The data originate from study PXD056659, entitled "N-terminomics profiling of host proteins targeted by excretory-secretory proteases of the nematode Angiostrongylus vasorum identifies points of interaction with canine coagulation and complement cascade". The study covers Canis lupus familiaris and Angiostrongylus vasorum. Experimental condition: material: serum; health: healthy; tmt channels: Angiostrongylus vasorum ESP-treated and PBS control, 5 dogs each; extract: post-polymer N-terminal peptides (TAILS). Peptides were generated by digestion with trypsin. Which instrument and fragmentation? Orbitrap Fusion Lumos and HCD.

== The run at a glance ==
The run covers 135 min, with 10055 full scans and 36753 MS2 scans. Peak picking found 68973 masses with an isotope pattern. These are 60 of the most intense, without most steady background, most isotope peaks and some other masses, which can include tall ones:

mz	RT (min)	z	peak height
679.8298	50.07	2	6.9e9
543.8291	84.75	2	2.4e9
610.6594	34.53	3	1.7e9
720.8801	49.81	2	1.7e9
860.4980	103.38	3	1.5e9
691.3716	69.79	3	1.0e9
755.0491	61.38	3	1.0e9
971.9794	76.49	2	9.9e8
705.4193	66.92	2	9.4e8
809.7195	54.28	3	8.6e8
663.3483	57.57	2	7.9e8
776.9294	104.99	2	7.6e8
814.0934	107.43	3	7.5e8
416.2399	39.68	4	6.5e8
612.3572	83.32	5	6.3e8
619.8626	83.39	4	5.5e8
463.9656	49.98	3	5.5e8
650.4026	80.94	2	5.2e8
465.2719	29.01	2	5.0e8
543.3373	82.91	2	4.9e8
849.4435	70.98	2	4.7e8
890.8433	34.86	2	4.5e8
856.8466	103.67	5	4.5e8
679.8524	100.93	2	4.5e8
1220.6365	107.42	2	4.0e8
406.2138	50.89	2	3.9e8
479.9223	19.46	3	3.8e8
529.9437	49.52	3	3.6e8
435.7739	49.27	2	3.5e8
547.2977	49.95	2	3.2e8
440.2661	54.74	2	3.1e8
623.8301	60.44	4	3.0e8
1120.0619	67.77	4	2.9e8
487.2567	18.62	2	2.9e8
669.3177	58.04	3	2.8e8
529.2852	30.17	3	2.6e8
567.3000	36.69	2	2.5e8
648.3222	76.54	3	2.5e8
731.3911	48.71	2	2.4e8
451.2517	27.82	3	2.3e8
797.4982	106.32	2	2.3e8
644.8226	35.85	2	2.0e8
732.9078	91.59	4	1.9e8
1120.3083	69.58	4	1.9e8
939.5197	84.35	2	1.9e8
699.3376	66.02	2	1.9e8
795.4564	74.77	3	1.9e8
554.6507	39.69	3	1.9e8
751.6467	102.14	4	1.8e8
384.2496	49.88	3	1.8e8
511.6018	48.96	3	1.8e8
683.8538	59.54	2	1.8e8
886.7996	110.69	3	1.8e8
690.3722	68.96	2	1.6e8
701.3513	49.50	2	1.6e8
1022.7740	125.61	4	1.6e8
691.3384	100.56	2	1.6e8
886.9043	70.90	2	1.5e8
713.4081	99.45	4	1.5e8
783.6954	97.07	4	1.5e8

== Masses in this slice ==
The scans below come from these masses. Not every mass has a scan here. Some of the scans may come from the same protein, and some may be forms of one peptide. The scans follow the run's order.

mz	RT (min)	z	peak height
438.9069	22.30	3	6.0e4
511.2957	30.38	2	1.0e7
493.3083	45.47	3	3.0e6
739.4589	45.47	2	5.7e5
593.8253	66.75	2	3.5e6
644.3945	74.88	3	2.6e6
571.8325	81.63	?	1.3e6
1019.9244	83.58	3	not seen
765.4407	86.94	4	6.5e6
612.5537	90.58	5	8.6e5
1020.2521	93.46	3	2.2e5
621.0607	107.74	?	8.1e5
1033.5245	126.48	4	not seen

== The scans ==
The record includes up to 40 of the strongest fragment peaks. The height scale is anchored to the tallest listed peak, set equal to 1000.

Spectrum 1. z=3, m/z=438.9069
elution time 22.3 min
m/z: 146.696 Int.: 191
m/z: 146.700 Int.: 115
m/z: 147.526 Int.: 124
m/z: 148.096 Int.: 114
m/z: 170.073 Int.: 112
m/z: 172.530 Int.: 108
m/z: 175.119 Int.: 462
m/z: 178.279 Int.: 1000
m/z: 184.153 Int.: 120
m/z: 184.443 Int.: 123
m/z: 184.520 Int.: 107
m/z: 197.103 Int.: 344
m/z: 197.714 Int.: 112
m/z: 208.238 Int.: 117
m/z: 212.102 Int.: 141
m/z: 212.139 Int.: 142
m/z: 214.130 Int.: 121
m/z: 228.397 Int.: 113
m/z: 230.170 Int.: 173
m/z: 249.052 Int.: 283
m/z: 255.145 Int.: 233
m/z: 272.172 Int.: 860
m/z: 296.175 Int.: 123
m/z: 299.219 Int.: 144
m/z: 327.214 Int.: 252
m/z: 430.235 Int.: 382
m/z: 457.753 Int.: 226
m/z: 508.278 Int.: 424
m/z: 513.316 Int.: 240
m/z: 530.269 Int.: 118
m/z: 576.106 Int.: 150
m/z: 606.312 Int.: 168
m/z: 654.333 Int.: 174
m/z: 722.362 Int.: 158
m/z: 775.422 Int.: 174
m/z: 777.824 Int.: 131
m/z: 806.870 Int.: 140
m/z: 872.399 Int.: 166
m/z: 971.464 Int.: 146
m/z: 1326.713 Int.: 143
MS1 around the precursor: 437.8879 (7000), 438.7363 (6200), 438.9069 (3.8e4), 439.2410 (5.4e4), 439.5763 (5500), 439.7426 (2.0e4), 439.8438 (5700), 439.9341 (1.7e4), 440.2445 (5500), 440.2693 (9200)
Labelled peaks: y1 (175.119), y2 (272.172), b2 (214.130), b3 (327.214), b5 (513.316), b8^2+ (457.753), y2-NH3 (255.145), y5-NH3 (654.333), y7-NH3 (872.399), y8-NH3 (971.464), b2-NH3 (197.103), a3 (299.219)
Interpretation: GRIVSMNREPR
Certainty: firm
Protein: C4a anaphylatoxin (LOC481722, A0A8P0PB17, Canis lupus)

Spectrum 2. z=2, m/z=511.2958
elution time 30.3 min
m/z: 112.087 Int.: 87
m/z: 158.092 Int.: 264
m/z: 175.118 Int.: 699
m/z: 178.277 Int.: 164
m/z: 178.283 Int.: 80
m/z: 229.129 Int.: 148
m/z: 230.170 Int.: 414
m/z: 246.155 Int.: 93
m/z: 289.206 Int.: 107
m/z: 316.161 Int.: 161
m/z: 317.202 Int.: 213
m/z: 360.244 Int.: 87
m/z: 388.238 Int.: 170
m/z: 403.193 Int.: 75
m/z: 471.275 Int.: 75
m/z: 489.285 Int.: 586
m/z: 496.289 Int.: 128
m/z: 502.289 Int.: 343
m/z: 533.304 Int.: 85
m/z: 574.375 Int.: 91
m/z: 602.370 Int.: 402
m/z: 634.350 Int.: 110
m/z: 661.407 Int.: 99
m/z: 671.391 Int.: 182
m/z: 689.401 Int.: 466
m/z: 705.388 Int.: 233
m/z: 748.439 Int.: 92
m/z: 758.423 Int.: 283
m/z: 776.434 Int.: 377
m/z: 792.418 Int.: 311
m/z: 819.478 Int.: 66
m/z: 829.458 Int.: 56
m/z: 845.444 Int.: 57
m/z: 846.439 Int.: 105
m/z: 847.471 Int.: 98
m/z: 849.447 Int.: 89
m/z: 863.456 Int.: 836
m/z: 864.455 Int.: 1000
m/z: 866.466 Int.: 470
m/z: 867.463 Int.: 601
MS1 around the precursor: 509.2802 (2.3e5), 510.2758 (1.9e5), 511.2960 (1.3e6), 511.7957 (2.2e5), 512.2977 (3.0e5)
Labelled peaks: y1 (175.118), y2 (246.155), y5 (533.304), y6 (634.350), y7 (705.388), b1 (317.202), b2 (388.238), b3 (489.285), b4 (602.370), b5 (689.401), b6 (776.434), b7 (847.471), y1-NH3 (158.092), y2-NH3 (229.129), y3-NH3 (316.161), y4-NH3 (403.193), b3-H2O (471.275), b5-H2O (671.391), b6-H2O (758.423), b7-H2O (829.458), a1 (289.206), a2 (360.244), a4 (574.375), a5 (661.407), a6 (748.439), a7 (819.478), precursor-H2O^2+ (502.289), immonium R-NH3 (112.087), cleaved tag (230.170)
Interpretation: [TMT6plex]-SATLSSAR
Certainty: firm
Protein: C4a anaphylatoxin (LOC481722, A0A8P0PB17, Canis lupus)

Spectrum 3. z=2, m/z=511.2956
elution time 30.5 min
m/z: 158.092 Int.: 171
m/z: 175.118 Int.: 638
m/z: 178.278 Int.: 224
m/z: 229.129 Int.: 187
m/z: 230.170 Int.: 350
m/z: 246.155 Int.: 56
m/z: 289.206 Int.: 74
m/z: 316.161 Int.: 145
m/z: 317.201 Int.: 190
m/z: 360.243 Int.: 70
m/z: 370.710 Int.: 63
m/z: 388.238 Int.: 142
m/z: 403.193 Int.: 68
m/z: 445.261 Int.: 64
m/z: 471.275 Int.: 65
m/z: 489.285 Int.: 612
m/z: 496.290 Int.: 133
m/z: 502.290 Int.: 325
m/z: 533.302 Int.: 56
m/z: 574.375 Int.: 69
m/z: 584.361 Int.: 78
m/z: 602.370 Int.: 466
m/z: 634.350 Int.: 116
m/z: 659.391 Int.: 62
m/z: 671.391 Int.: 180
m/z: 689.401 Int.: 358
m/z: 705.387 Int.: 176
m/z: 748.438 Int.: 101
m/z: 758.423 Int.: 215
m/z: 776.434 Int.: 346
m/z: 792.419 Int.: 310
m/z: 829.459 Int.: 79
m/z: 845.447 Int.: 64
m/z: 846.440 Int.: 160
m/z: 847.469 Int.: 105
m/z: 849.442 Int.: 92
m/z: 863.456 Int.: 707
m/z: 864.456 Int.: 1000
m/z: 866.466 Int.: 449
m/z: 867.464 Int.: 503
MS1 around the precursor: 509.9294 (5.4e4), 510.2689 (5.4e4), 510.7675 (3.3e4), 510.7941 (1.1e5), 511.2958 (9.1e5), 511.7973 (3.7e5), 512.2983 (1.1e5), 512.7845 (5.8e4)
The same precursor as scan 2 and at about the same time. Recurring here: scan 2's b5, b6, b7, y1, y2, y5, y6 and y7.
Labelled peaks: y1 (175.118), y2 (246.155), y5 (533.302), y6 (634.350), y7 (705.387), b1 (317.201), b2 (388.238), b3 (489.285), b4 (602.370), b5 (689.401), b6 (776.434), b7 (847.469), y1-NH3 (158.092), y2-NH3 (229.129), y3-NH3 (316.161), y4-NH3 (403.193), b3-H2O (471.275), b4-H2O (584.361), b5-H2O (671.391), b6-H2O (758.423), b7-H2O (829.459), a1 (289.206), a2 (360.243), a4 (574.375), a6 (748.438), precursor-H2O^2+ (502.290), cleaved tag (230.170)
Interpretation: [TMT6plex]-SATLSSAR
Certainty: firm
Protein: C4a anaphylatoxin (LOC481722, A0A8P0PB17, Canis lupus)

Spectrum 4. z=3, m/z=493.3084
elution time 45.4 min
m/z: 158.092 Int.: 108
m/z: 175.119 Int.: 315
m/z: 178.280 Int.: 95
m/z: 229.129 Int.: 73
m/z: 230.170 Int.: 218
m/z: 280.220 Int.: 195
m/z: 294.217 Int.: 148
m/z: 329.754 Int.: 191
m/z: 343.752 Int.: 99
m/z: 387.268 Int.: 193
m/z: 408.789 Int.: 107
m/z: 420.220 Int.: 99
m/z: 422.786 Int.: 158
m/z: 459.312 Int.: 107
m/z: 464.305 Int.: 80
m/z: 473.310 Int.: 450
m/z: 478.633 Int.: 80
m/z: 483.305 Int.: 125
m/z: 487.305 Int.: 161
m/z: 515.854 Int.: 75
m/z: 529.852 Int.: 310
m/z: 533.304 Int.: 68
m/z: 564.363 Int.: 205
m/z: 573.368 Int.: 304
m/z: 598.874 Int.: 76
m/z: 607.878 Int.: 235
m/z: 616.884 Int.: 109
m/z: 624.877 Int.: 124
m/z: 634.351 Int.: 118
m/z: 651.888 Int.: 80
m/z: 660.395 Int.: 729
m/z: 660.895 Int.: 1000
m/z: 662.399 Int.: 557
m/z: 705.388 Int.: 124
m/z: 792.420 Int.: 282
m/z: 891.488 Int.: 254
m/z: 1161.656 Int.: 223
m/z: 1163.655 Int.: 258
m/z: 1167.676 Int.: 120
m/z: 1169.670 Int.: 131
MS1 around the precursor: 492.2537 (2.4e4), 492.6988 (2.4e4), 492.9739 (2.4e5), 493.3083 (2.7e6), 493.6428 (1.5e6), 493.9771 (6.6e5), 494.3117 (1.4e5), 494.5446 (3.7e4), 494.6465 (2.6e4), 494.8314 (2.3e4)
Compared with scan 2, this peptide measures about 456.33 Da heavier. Shared peaks include scan 2's y1, y5, y6 and y7.
Labelled peaks: y1 (175.119), y4 (420.220), y5 (533.304), y6 (634.351), y7 (705.388), y8 (792.420), y9 (891.488), b1^2+ (294.217), b2^2+ (343.752), b3^2+ (387.268), b4^2+ (422.786), b5^2+ (473.310), b6^2+ (529.852), b7^2+ (573.368), b8^2+ (616.884), y1-NH3 (158.092), y2-NH3 (229.129), b5-H2O^2+ (464.305), b7-H2O^2+ (564.363), b8-H2O^2+ (607.878), precursor-H2O^3+ (487.305), cleaved tag (230.170)
Interpretation: [TMT6plex]-K[TMT6plex]VSATLSSAR
Certainty: firm
Protein: C4a anaphylatoxin (LOC481722, A0A8P0PB17, Canis lupus)

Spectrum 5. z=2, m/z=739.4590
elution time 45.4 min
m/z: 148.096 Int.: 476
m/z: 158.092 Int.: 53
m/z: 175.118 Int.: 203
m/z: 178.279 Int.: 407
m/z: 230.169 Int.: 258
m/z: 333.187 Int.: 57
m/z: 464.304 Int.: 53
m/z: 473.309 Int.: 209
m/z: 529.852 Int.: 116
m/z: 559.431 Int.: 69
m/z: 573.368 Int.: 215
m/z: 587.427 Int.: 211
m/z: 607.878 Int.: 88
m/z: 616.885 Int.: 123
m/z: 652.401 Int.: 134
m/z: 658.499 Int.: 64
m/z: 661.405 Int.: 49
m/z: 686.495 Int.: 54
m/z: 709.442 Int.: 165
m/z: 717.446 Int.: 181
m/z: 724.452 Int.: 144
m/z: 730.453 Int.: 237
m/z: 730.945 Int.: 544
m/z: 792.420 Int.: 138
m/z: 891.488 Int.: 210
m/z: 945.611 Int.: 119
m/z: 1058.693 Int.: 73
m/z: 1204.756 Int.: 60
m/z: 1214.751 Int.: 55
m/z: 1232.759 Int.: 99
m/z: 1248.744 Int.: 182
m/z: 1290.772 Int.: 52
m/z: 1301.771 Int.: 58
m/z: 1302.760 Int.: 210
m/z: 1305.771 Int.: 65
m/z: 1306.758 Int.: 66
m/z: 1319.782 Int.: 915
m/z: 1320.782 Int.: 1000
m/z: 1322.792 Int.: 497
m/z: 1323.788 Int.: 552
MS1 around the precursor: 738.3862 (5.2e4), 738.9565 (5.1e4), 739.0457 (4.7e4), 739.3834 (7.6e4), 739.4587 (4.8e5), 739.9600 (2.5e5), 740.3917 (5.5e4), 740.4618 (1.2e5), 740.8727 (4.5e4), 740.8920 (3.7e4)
The same neutral mass as scan 4, in a different charge state and at about the same time. Recurring here: scan 4's b5^2+, b6^2+, b7^2+, b8^2+, y1, y8 and y9.
Labelled peaks: y1 (175.118), y3 (333.187), y8 (792.420), y9 (891.488), b1 (587.427), b2 (686.495), b5 (945.611), b5^2+ (473.309), b6 (1058.693), b6^2+ (529.852), b7^2+ (573.368), b8 (1232.759), b8^2+ (616.885), b9^2+ (652.401), y1-NH3 (158.092), b5-H2O^2+ (464.304), b8-H2O (1214.751), b8-H2O^2+ (607.878), a1 (559.431), a2 (658.499), a8 (1204.756), precursor-H2O^2+ (730.453), precursor-NH3^2+ (730.945), cleaved tag (230.169)
Interpretation: [TMT6plex]-K[TMT6plex]VSATLSSAR
Certainty: firm
Protein: C4a anaphylatoxin (LOC481722, A0A8P0PB17, Canis lupus)

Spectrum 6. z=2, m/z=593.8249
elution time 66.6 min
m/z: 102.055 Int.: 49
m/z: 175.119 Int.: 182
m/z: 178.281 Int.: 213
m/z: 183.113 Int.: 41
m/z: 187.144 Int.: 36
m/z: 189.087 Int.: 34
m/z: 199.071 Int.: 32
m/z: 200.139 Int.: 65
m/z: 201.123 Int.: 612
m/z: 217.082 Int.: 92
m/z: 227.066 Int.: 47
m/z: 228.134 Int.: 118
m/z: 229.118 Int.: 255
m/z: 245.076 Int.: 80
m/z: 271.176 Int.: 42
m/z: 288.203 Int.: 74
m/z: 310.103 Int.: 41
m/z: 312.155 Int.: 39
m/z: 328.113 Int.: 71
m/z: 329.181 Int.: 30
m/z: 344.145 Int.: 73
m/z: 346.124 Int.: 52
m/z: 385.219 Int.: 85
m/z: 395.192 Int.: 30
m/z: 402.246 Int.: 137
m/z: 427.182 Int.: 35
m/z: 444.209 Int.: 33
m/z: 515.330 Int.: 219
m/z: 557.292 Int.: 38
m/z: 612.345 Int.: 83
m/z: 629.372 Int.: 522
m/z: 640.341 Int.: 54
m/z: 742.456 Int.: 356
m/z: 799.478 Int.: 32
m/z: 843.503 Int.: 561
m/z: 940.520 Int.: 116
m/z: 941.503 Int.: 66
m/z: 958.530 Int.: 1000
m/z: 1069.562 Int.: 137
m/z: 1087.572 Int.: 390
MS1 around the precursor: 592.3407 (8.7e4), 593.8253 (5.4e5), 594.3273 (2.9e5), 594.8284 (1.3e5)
Labelled peaks: y1 (175.119), y2 (288.203), y3 (402.246), y4 (515.330), y5 (629.372), y6 (742.456), y7 (843.503), y8 (958.530), y9 (1087.572), b2 (229.118), b3 (344.145), y2-NH3 (271.176), y3-NH3 (385.219), y5-NH3 (612.345), y8-H2O (940.520), y8-NH3 (941.503), y9-H2O (1069.562), b4-H2O (427.182), a2 (201.123), internal DT-CO (189.087), internal DT-H2O (199.071), internal LN-CO (200.139), internal DT (217.082), internal ED-H2O (227.066), internal LN (228.134), internal ED (245.076), internal EDT-H2O (328.113), internal TLN (329.181), internal EDT (346.124), internal DTLN (444.209), immonium E (102.055)
Interpretation: VEDTLNLNLR
Certainty: firm
Protein: C4a anaphylatoxin (LOC481722, A0A8P0PB17, Canis lupus)

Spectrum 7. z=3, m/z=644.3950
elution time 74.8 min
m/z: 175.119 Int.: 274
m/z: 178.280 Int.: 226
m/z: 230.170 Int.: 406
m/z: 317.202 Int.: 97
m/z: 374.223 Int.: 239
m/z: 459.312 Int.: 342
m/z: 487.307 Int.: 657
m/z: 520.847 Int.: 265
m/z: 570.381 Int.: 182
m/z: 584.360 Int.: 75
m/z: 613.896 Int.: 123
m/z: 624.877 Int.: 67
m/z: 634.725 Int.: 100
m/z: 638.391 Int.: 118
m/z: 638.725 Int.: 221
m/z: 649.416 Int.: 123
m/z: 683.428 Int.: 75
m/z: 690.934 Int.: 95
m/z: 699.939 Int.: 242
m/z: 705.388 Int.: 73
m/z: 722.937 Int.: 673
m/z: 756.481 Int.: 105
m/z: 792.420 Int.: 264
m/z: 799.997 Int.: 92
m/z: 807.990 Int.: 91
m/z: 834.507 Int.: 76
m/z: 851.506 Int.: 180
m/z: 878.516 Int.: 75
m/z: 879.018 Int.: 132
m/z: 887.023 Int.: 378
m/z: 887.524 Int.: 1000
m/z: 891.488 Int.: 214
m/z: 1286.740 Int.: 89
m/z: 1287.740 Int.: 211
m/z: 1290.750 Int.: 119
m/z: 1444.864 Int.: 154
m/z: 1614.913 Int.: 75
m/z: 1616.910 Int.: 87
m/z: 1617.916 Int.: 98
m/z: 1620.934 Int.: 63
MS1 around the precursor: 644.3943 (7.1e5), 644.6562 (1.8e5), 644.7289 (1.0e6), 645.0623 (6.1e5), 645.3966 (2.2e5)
Relative to scan 5, this peptide measures about 453.26 Da heavier. Shared peaks include scan 5's y1, y8 and y9. Moved by the same mass, divided by the ion's charge: scan 5's b5^2+ to 699.939 (b10^2+ here), b6^2+ to 756.481 (b11^2+ here), b7^2+ to 799.997 (b12^2+ here).
Labelled peaks: y1 (175.119), y7 (705.388), y8 (792.420), y9 (891.488), y10^2+ (624.877), y12 (1444.864), y12^2+ (722.937), y14^2+ (807.990), b1 (317.202), b2 (374.223), b3 (487.307), b4 (584.360), b5 (683.428), b6^2+ (520.847), b7^2+ (570.381), b8^2+ (613.896), b9^2+ (649.416), b10^2+ (699.939), b11^2+ (756.481), b12^2+ (799.997), b10-H2O^2+ (690.934), b13-H2O^2+ (834.507), a3 (459.312), precursor-H2O^3+ (638.391), precursor-NH3^3+ (638.725), cleaved tag (230.170)
Interpretation: [TMT6plex]-SGIPVK[TMT6plex]VSATLSSAR
Certainty: firm
Protein: C4a anaphylatoxin (LOC481722, A0A8P0PB17, Canis lupus)

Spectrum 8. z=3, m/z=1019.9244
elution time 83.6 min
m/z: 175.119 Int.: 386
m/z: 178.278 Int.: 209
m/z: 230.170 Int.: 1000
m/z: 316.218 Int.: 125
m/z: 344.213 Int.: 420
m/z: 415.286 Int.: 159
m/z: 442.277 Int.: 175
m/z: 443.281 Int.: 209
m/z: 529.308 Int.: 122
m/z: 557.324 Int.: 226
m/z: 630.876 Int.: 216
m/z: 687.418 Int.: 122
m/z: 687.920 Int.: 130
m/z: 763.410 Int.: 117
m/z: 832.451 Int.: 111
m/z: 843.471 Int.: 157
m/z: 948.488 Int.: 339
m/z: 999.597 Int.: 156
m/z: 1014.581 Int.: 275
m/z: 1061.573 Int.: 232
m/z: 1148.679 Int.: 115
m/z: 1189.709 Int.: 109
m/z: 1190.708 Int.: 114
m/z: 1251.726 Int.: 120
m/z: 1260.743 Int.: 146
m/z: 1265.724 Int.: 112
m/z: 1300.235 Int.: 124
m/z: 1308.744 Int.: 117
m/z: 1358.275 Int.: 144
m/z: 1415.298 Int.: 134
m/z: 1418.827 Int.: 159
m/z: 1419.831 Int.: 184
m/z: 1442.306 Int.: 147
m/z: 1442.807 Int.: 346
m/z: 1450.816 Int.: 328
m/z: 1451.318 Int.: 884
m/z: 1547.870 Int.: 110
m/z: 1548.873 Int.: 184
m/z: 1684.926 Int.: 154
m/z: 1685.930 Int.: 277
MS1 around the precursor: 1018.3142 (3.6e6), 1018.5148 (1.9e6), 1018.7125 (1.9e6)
Labelled peaks: y1 (175.119), y4 (442.277), y5 (529.308), y7 (763.410), y9 (948.488), y10 (1061.573), y11 (1418.827), y12 (1547.870), y13 (1684.926), b1 (344.213), b2 (443.281), b3 (557.324), b5 (832.451), b6 (1189.709), b7 (1260.743), b7^2+ (630.876), b8^2+ (687.418), b17^2+ (1308.744), b17-NH3^2+ (1300.235), a1 (316.218), a2 (415.286), cleaved tag (230.170), b8^2+ isotope (687.920), b6 isotope (1190.708), y11 isotope (1419.831), y12 isotope (1548.873), y13 isotope (1685.930)
Interpretation: [TMT6plex]-NVNFQK[TMT6plex]AIHEK[TMT6plex]LGQYASPVAR
Certainty: firm
Protein: C4a anaphylatoxin (LOC481722, A0A8P0PB17, Canis lupus)

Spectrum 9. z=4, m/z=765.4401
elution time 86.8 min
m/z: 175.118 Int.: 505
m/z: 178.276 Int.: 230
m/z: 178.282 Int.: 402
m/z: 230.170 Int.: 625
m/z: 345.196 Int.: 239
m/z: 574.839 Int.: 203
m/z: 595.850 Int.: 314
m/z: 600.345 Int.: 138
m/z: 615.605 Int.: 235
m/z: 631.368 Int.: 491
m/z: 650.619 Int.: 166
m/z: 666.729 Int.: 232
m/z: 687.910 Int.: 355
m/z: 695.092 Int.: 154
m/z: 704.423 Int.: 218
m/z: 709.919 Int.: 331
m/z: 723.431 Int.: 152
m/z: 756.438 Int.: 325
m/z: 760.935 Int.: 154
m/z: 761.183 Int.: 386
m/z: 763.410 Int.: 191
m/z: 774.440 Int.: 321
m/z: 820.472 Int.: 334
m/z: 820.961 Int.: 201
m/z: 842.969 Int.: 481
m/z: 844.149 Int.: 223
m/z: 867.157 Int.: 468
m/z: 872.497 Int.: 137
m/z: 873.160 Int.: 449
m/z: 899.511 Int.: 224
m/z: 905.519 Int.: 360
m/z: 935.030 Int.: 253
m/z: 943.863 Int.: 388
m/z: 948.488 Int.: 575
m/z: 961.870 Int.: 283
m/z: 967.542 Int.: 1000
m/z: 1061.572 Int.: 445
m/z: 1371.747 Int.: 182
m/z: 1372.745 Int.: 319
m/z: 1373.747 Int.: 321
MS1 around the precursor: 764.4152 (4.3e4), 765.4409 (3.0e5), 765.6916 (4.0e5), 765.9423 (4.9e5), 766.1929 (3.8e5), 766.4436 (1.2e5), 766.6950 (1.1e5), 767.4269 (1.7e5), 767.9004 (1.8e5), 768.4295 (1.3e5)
Relative to scan 8, this peptide measures about 0.98 Da heavier. The peaks in common include that scan's y1, y7, y9 and y10. Shifted by that mass, divided by the ion's charge: that scan's b1 to 345.196, b7^2+ to 631.368, b8^2+ to 687.910.
Labelled peaks: y1 (175.118), y6 (600.345), y7 (763.410), y9 (948.488), y10 (1061.572), y11^2+ (709.919), y12^2+ (774.440), y13^2+ (842.969), y14^2+ (899.511), y15^2+ (935.030), y19^3+ (872.497), b1 (345.196), b6^2+ (595.850), b7^2+ (631.368), b8^2+ (687.910), b9^2+ (756.438), b10^2+ (820.961), b11^3+ (666.729), b12^3+ (704.423), b13^3+ (723.431), b15^3+ (820.472), b16^3+ (844.149), b17^3+ (873.160), b18^3+ (905.519), precursor-H2O^4+ (760.935), precursor-NH3^4+ (761.183), cleaved tag (230.170)
Interpretation: [TMT6plex]-N[Deamidated]VNFQK[TMT6plex]AIHEK[TMT6plex]LGQYASPVAR
Certainty: good
Protein: C4a anaphylatoxin (LOC481722, A0A8P0PB17, Canis lupus)

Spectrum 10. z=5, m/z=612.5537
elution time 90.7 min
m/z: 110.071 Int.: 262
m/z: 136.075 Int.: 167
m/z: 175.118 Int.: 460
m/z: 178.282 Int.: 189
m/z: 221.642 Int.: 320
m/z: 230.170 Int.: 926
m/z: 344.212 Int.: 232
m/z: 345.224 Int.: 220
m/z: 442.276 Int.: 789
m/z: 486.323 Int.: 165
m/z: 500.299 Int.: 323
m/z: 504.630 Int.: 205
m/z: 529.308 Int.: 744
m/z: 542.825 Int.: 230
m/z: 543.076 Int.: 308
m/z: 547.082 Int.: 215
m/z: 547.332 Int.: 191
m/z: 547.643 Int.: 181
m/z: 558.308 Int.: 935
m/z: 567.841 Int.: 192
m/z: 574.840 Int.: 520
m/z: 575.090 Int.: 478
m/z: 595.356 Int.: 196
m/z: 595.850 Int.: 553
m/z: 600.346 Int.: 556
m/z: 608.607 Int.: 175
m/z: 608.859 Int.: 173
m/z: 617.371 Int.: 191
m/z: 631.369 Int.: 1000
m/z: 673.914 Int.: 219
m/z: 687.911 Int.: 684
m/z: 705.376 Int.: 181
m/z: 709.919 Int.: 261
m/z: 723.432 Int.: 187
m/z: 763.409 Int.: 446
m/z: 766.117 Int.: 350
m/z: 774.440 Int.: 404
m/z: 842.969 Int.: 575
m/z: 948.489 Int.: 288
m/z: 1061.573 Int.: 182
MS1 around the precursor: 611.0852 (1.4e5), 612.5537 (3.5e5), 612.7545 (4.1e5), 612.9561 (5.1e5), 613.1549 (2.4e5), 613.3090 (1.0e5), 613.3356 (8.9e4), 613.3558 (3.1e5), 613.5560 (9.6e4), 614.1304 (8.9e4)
The same neutral mass as scan 9, in a different charge state, but 4 min later. A modification may sit on another residue here, which would move the fragments between the two sites. The peaks in common include scan 9's y1, y6, y7, y9, y10, y11^2+, y12^2+ and y13^2+.
Labelled peaks: y1 (175.118), y3 (345.224), y4 (442.276), y4^2+ (221.642), y5 (529.308), y6 (600.346), y7 (763.409), y9 (948.489), y10 (1061.573), y11^2+ (709.919), y12^2+ (774.440), y13^2+ (842.969), b1 (344.212), b3 (558.308), b4 (705.376), b6^2+ (595.850), b7^2+ (631.369), b8^2+ (687.911), b9^3+ (504.630), b10^3+ (547.643), b13^3+ (723.432), b14^3+ (766.117), internal QK[TMT6plex] (486.323), immonium H (110.071), immonium Y (136.075), cleaved tag (230.170)
Interpretation: [TMT6plex]-NVN[Deamidated]FQK[TMT6plex]AIHEK[TMT6plex]LGQYASPVAR
Certainty: good
Protein: C4a anaphylatoxin (LOC481722, A0A8P0PB17, Canis lupus)

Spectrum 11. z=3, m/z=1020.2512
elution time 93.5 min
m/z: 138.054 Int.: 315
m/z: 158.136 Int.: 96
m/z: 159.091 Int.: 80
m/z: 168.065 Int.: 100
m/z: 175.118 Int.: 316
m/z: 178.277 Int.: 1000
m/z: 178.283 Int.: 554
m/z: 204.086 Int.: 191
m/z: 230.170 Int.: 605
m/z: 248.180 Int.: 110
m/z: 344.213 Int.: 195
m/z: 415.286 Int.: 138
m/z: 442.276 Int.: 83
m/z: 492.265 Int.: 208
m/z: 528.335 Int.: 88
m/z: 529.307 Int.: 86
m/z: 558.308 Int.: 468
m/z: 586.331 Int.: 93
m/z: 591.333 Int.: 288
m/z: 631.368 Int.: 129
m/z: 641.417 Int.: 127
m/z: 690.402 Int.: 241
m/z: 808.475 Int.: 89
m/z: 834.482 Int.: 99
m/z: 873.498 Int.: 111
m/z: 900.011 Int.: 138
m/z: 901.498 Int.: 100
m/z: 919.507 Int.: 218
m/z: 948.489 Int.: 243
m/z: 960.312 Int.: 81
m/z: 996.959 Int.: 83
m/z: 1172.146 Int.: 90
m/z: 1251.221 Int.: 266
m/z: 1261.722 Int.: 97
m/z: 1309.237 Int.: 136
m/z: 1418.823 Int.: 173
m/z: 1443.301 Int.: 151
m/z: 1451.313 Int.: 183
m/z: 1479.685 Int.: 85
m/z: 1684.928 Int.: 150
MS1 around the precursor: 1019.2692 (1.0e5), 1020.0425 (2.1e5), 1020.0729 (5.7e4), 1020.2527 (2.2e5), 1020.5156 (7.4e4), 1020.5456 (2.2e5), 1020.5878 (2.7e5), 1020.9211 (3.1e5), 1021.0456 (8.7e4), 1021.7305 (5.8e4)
The same neutral mass as scan 10, at another charge, but 3 min later. Shared peaks include scan 10's b1, b3, b7^2+, y1, y4, y5 and y9.
Labelled peaks: y1 (175.118), y4 (442.276), y5 (529.307), y9 (948.489), y11 (1418.823), y13 (1684.928), y18^2+ (1251.221), y18^3+ (834.482), b1 (344.213), b3 (558.308), b7 (1261.722), b7^2+ (631.368), b17^2+ (1309.237), a2 (415.286), cleaved tag (230.170)
Interpretation: [TMT6plex]-NVN[Deamidated]FQK[TMT6plex]AIHEK[TMT6plex]LGQYASPVAR
Certainty: good
Protein: C4a anaphylatoxin (LOC481722, A0A8P0PB17, Canis lupus)

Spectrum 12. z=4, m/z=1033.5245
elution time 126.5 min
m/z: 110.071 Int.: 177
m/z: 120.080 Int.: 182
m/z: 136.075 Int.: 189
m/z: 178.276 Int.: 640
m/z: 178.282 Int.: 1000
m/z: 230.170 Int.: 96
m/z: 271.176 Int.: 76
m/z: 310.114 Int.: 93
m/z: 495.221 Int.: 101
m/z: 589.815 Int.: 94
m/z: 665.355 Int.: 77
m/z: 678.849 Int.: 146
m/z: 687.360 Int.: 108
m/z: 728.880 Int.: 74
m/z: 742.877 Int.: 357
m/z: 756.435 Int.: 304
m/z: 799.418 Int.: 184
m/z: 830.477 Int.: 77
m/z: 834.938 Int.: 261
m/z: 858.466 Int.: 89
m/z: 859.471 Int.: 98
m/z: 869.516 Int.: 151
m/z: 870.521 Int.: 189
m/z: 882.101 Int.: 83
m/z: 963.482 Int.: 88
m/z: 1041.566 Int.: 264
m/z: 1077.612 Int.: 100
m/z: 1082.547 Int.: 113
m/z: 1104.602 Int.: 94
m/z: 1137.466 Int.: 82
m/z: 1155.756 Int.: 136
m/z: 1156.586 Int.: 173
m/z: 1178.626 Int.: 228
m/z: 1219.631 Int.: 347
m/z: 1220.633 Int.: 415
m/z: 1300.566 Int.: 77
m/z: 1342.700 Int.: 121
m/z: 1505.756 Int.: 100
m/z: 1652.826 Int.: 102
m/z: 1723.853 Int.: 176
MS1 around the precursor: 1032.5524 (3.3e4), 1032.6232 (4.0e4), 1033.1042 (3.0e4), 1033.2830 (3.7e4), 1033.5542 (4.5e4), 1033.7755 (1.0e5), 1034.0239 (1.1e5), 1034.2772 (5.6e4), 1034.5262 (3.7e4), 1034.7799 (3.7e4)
Labelled peaks: y7 (756.435), y8 (869.516), y10 (1041.566), y11 (1178.626), y11^2+ (589.815), b8 (858.466), b10 (1104.602), b11 (1219.631), b12^2+ (678.849), b13^2+ (742.877), b14^2+ (799.418), b15^2+ (834.938), y2-NH3 (271.176), internal HGD (310.114), internal PSFY (495.221), immonium H (110.071), immonium F (120.080), immonium Y (136.075), b8 isotope (859.471), b11 isotope (1220.633)
Interpretation: RDLTSVSVFVDHQLAPSFYFVAFYYHGDIPVANSLR
Certainty: good
Protein: C4a anaphylatoxin (LOC481722, A0A8P0PB17, Canis lupus)

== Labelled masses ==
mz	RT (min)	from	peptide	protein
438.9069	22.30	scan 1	GRIVSMNREPR	C4a anaphylatoxin (A0A8P0PB17)
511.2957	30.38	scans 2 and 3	[TMT6plex]-SATLSSAR	C4a anaphylatoxin (A0A8P0PB17)
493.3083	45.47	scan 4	[TMT6plex]-K[TMT6plex]VSATLSSAR	C4a anaphylatoxin (A0A8P0PB17)
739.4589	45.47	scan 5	[TMT6plex]-K[TMT6plex]VSATLSSAR	C4a anaphylatoxin (A0A8P0PB17)
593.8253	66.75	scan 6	VEDTLNLNLR	C4a anaphylatoxin (A0A8P0PB17)
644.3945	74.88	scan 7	[TMT6plex]-SGIPVK[TMT6plex]VSATLSSAR	C4a anaphylatoxin (A0A8P0PB17)
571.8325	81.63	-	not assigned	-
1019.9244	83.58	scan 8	[TMT6plex]-NVNFQK[TMT6plex]AIHEK[TMT6plex]LGQYASPVAR	C4a anaphylatoxin (A0A8P0PB17)
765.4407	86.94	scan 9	[TMT6plex]-N[Deamidated]VNFQK[TMT6plex]AIHEK[TMT6plex]LGQYASPVAR	C4a anaphylatoxin (A0A8P0PB17)
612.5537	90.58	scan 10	[TMT6plex]-NVN[Deamidated]FQK[TMT6plex]AIHEK[TMT6plex]LGQYASPVAR	C4a anaphylatoxin (A0A8P0PB17)
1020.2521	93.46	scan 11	[TMT6plex]-NVN[Deamidated]FQK[TMT6plex]AIHEK[TMT6plex]LGQYASPVAR	C4a anaphylatoxin (A0A8P0PB17)
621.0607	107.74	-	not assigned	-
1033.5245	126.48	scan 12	RDLTSVSVFVDHQLAPSFYFVAFYYHGDIPVANSLR	C4a anaphylatoxin (A0A8P0PB17)

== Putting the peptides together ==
- Scans 1, 2, 3, 4, 5, 6, 7, 8, 9, 10, 11 and 12: 7 peptides of C4a anaphylatoxin (LOC481722, A0A8P0PB17, Canis lupus). These scans cover residues 551-565, 637-646, 666-712 and 834-854 of its 1898 residues.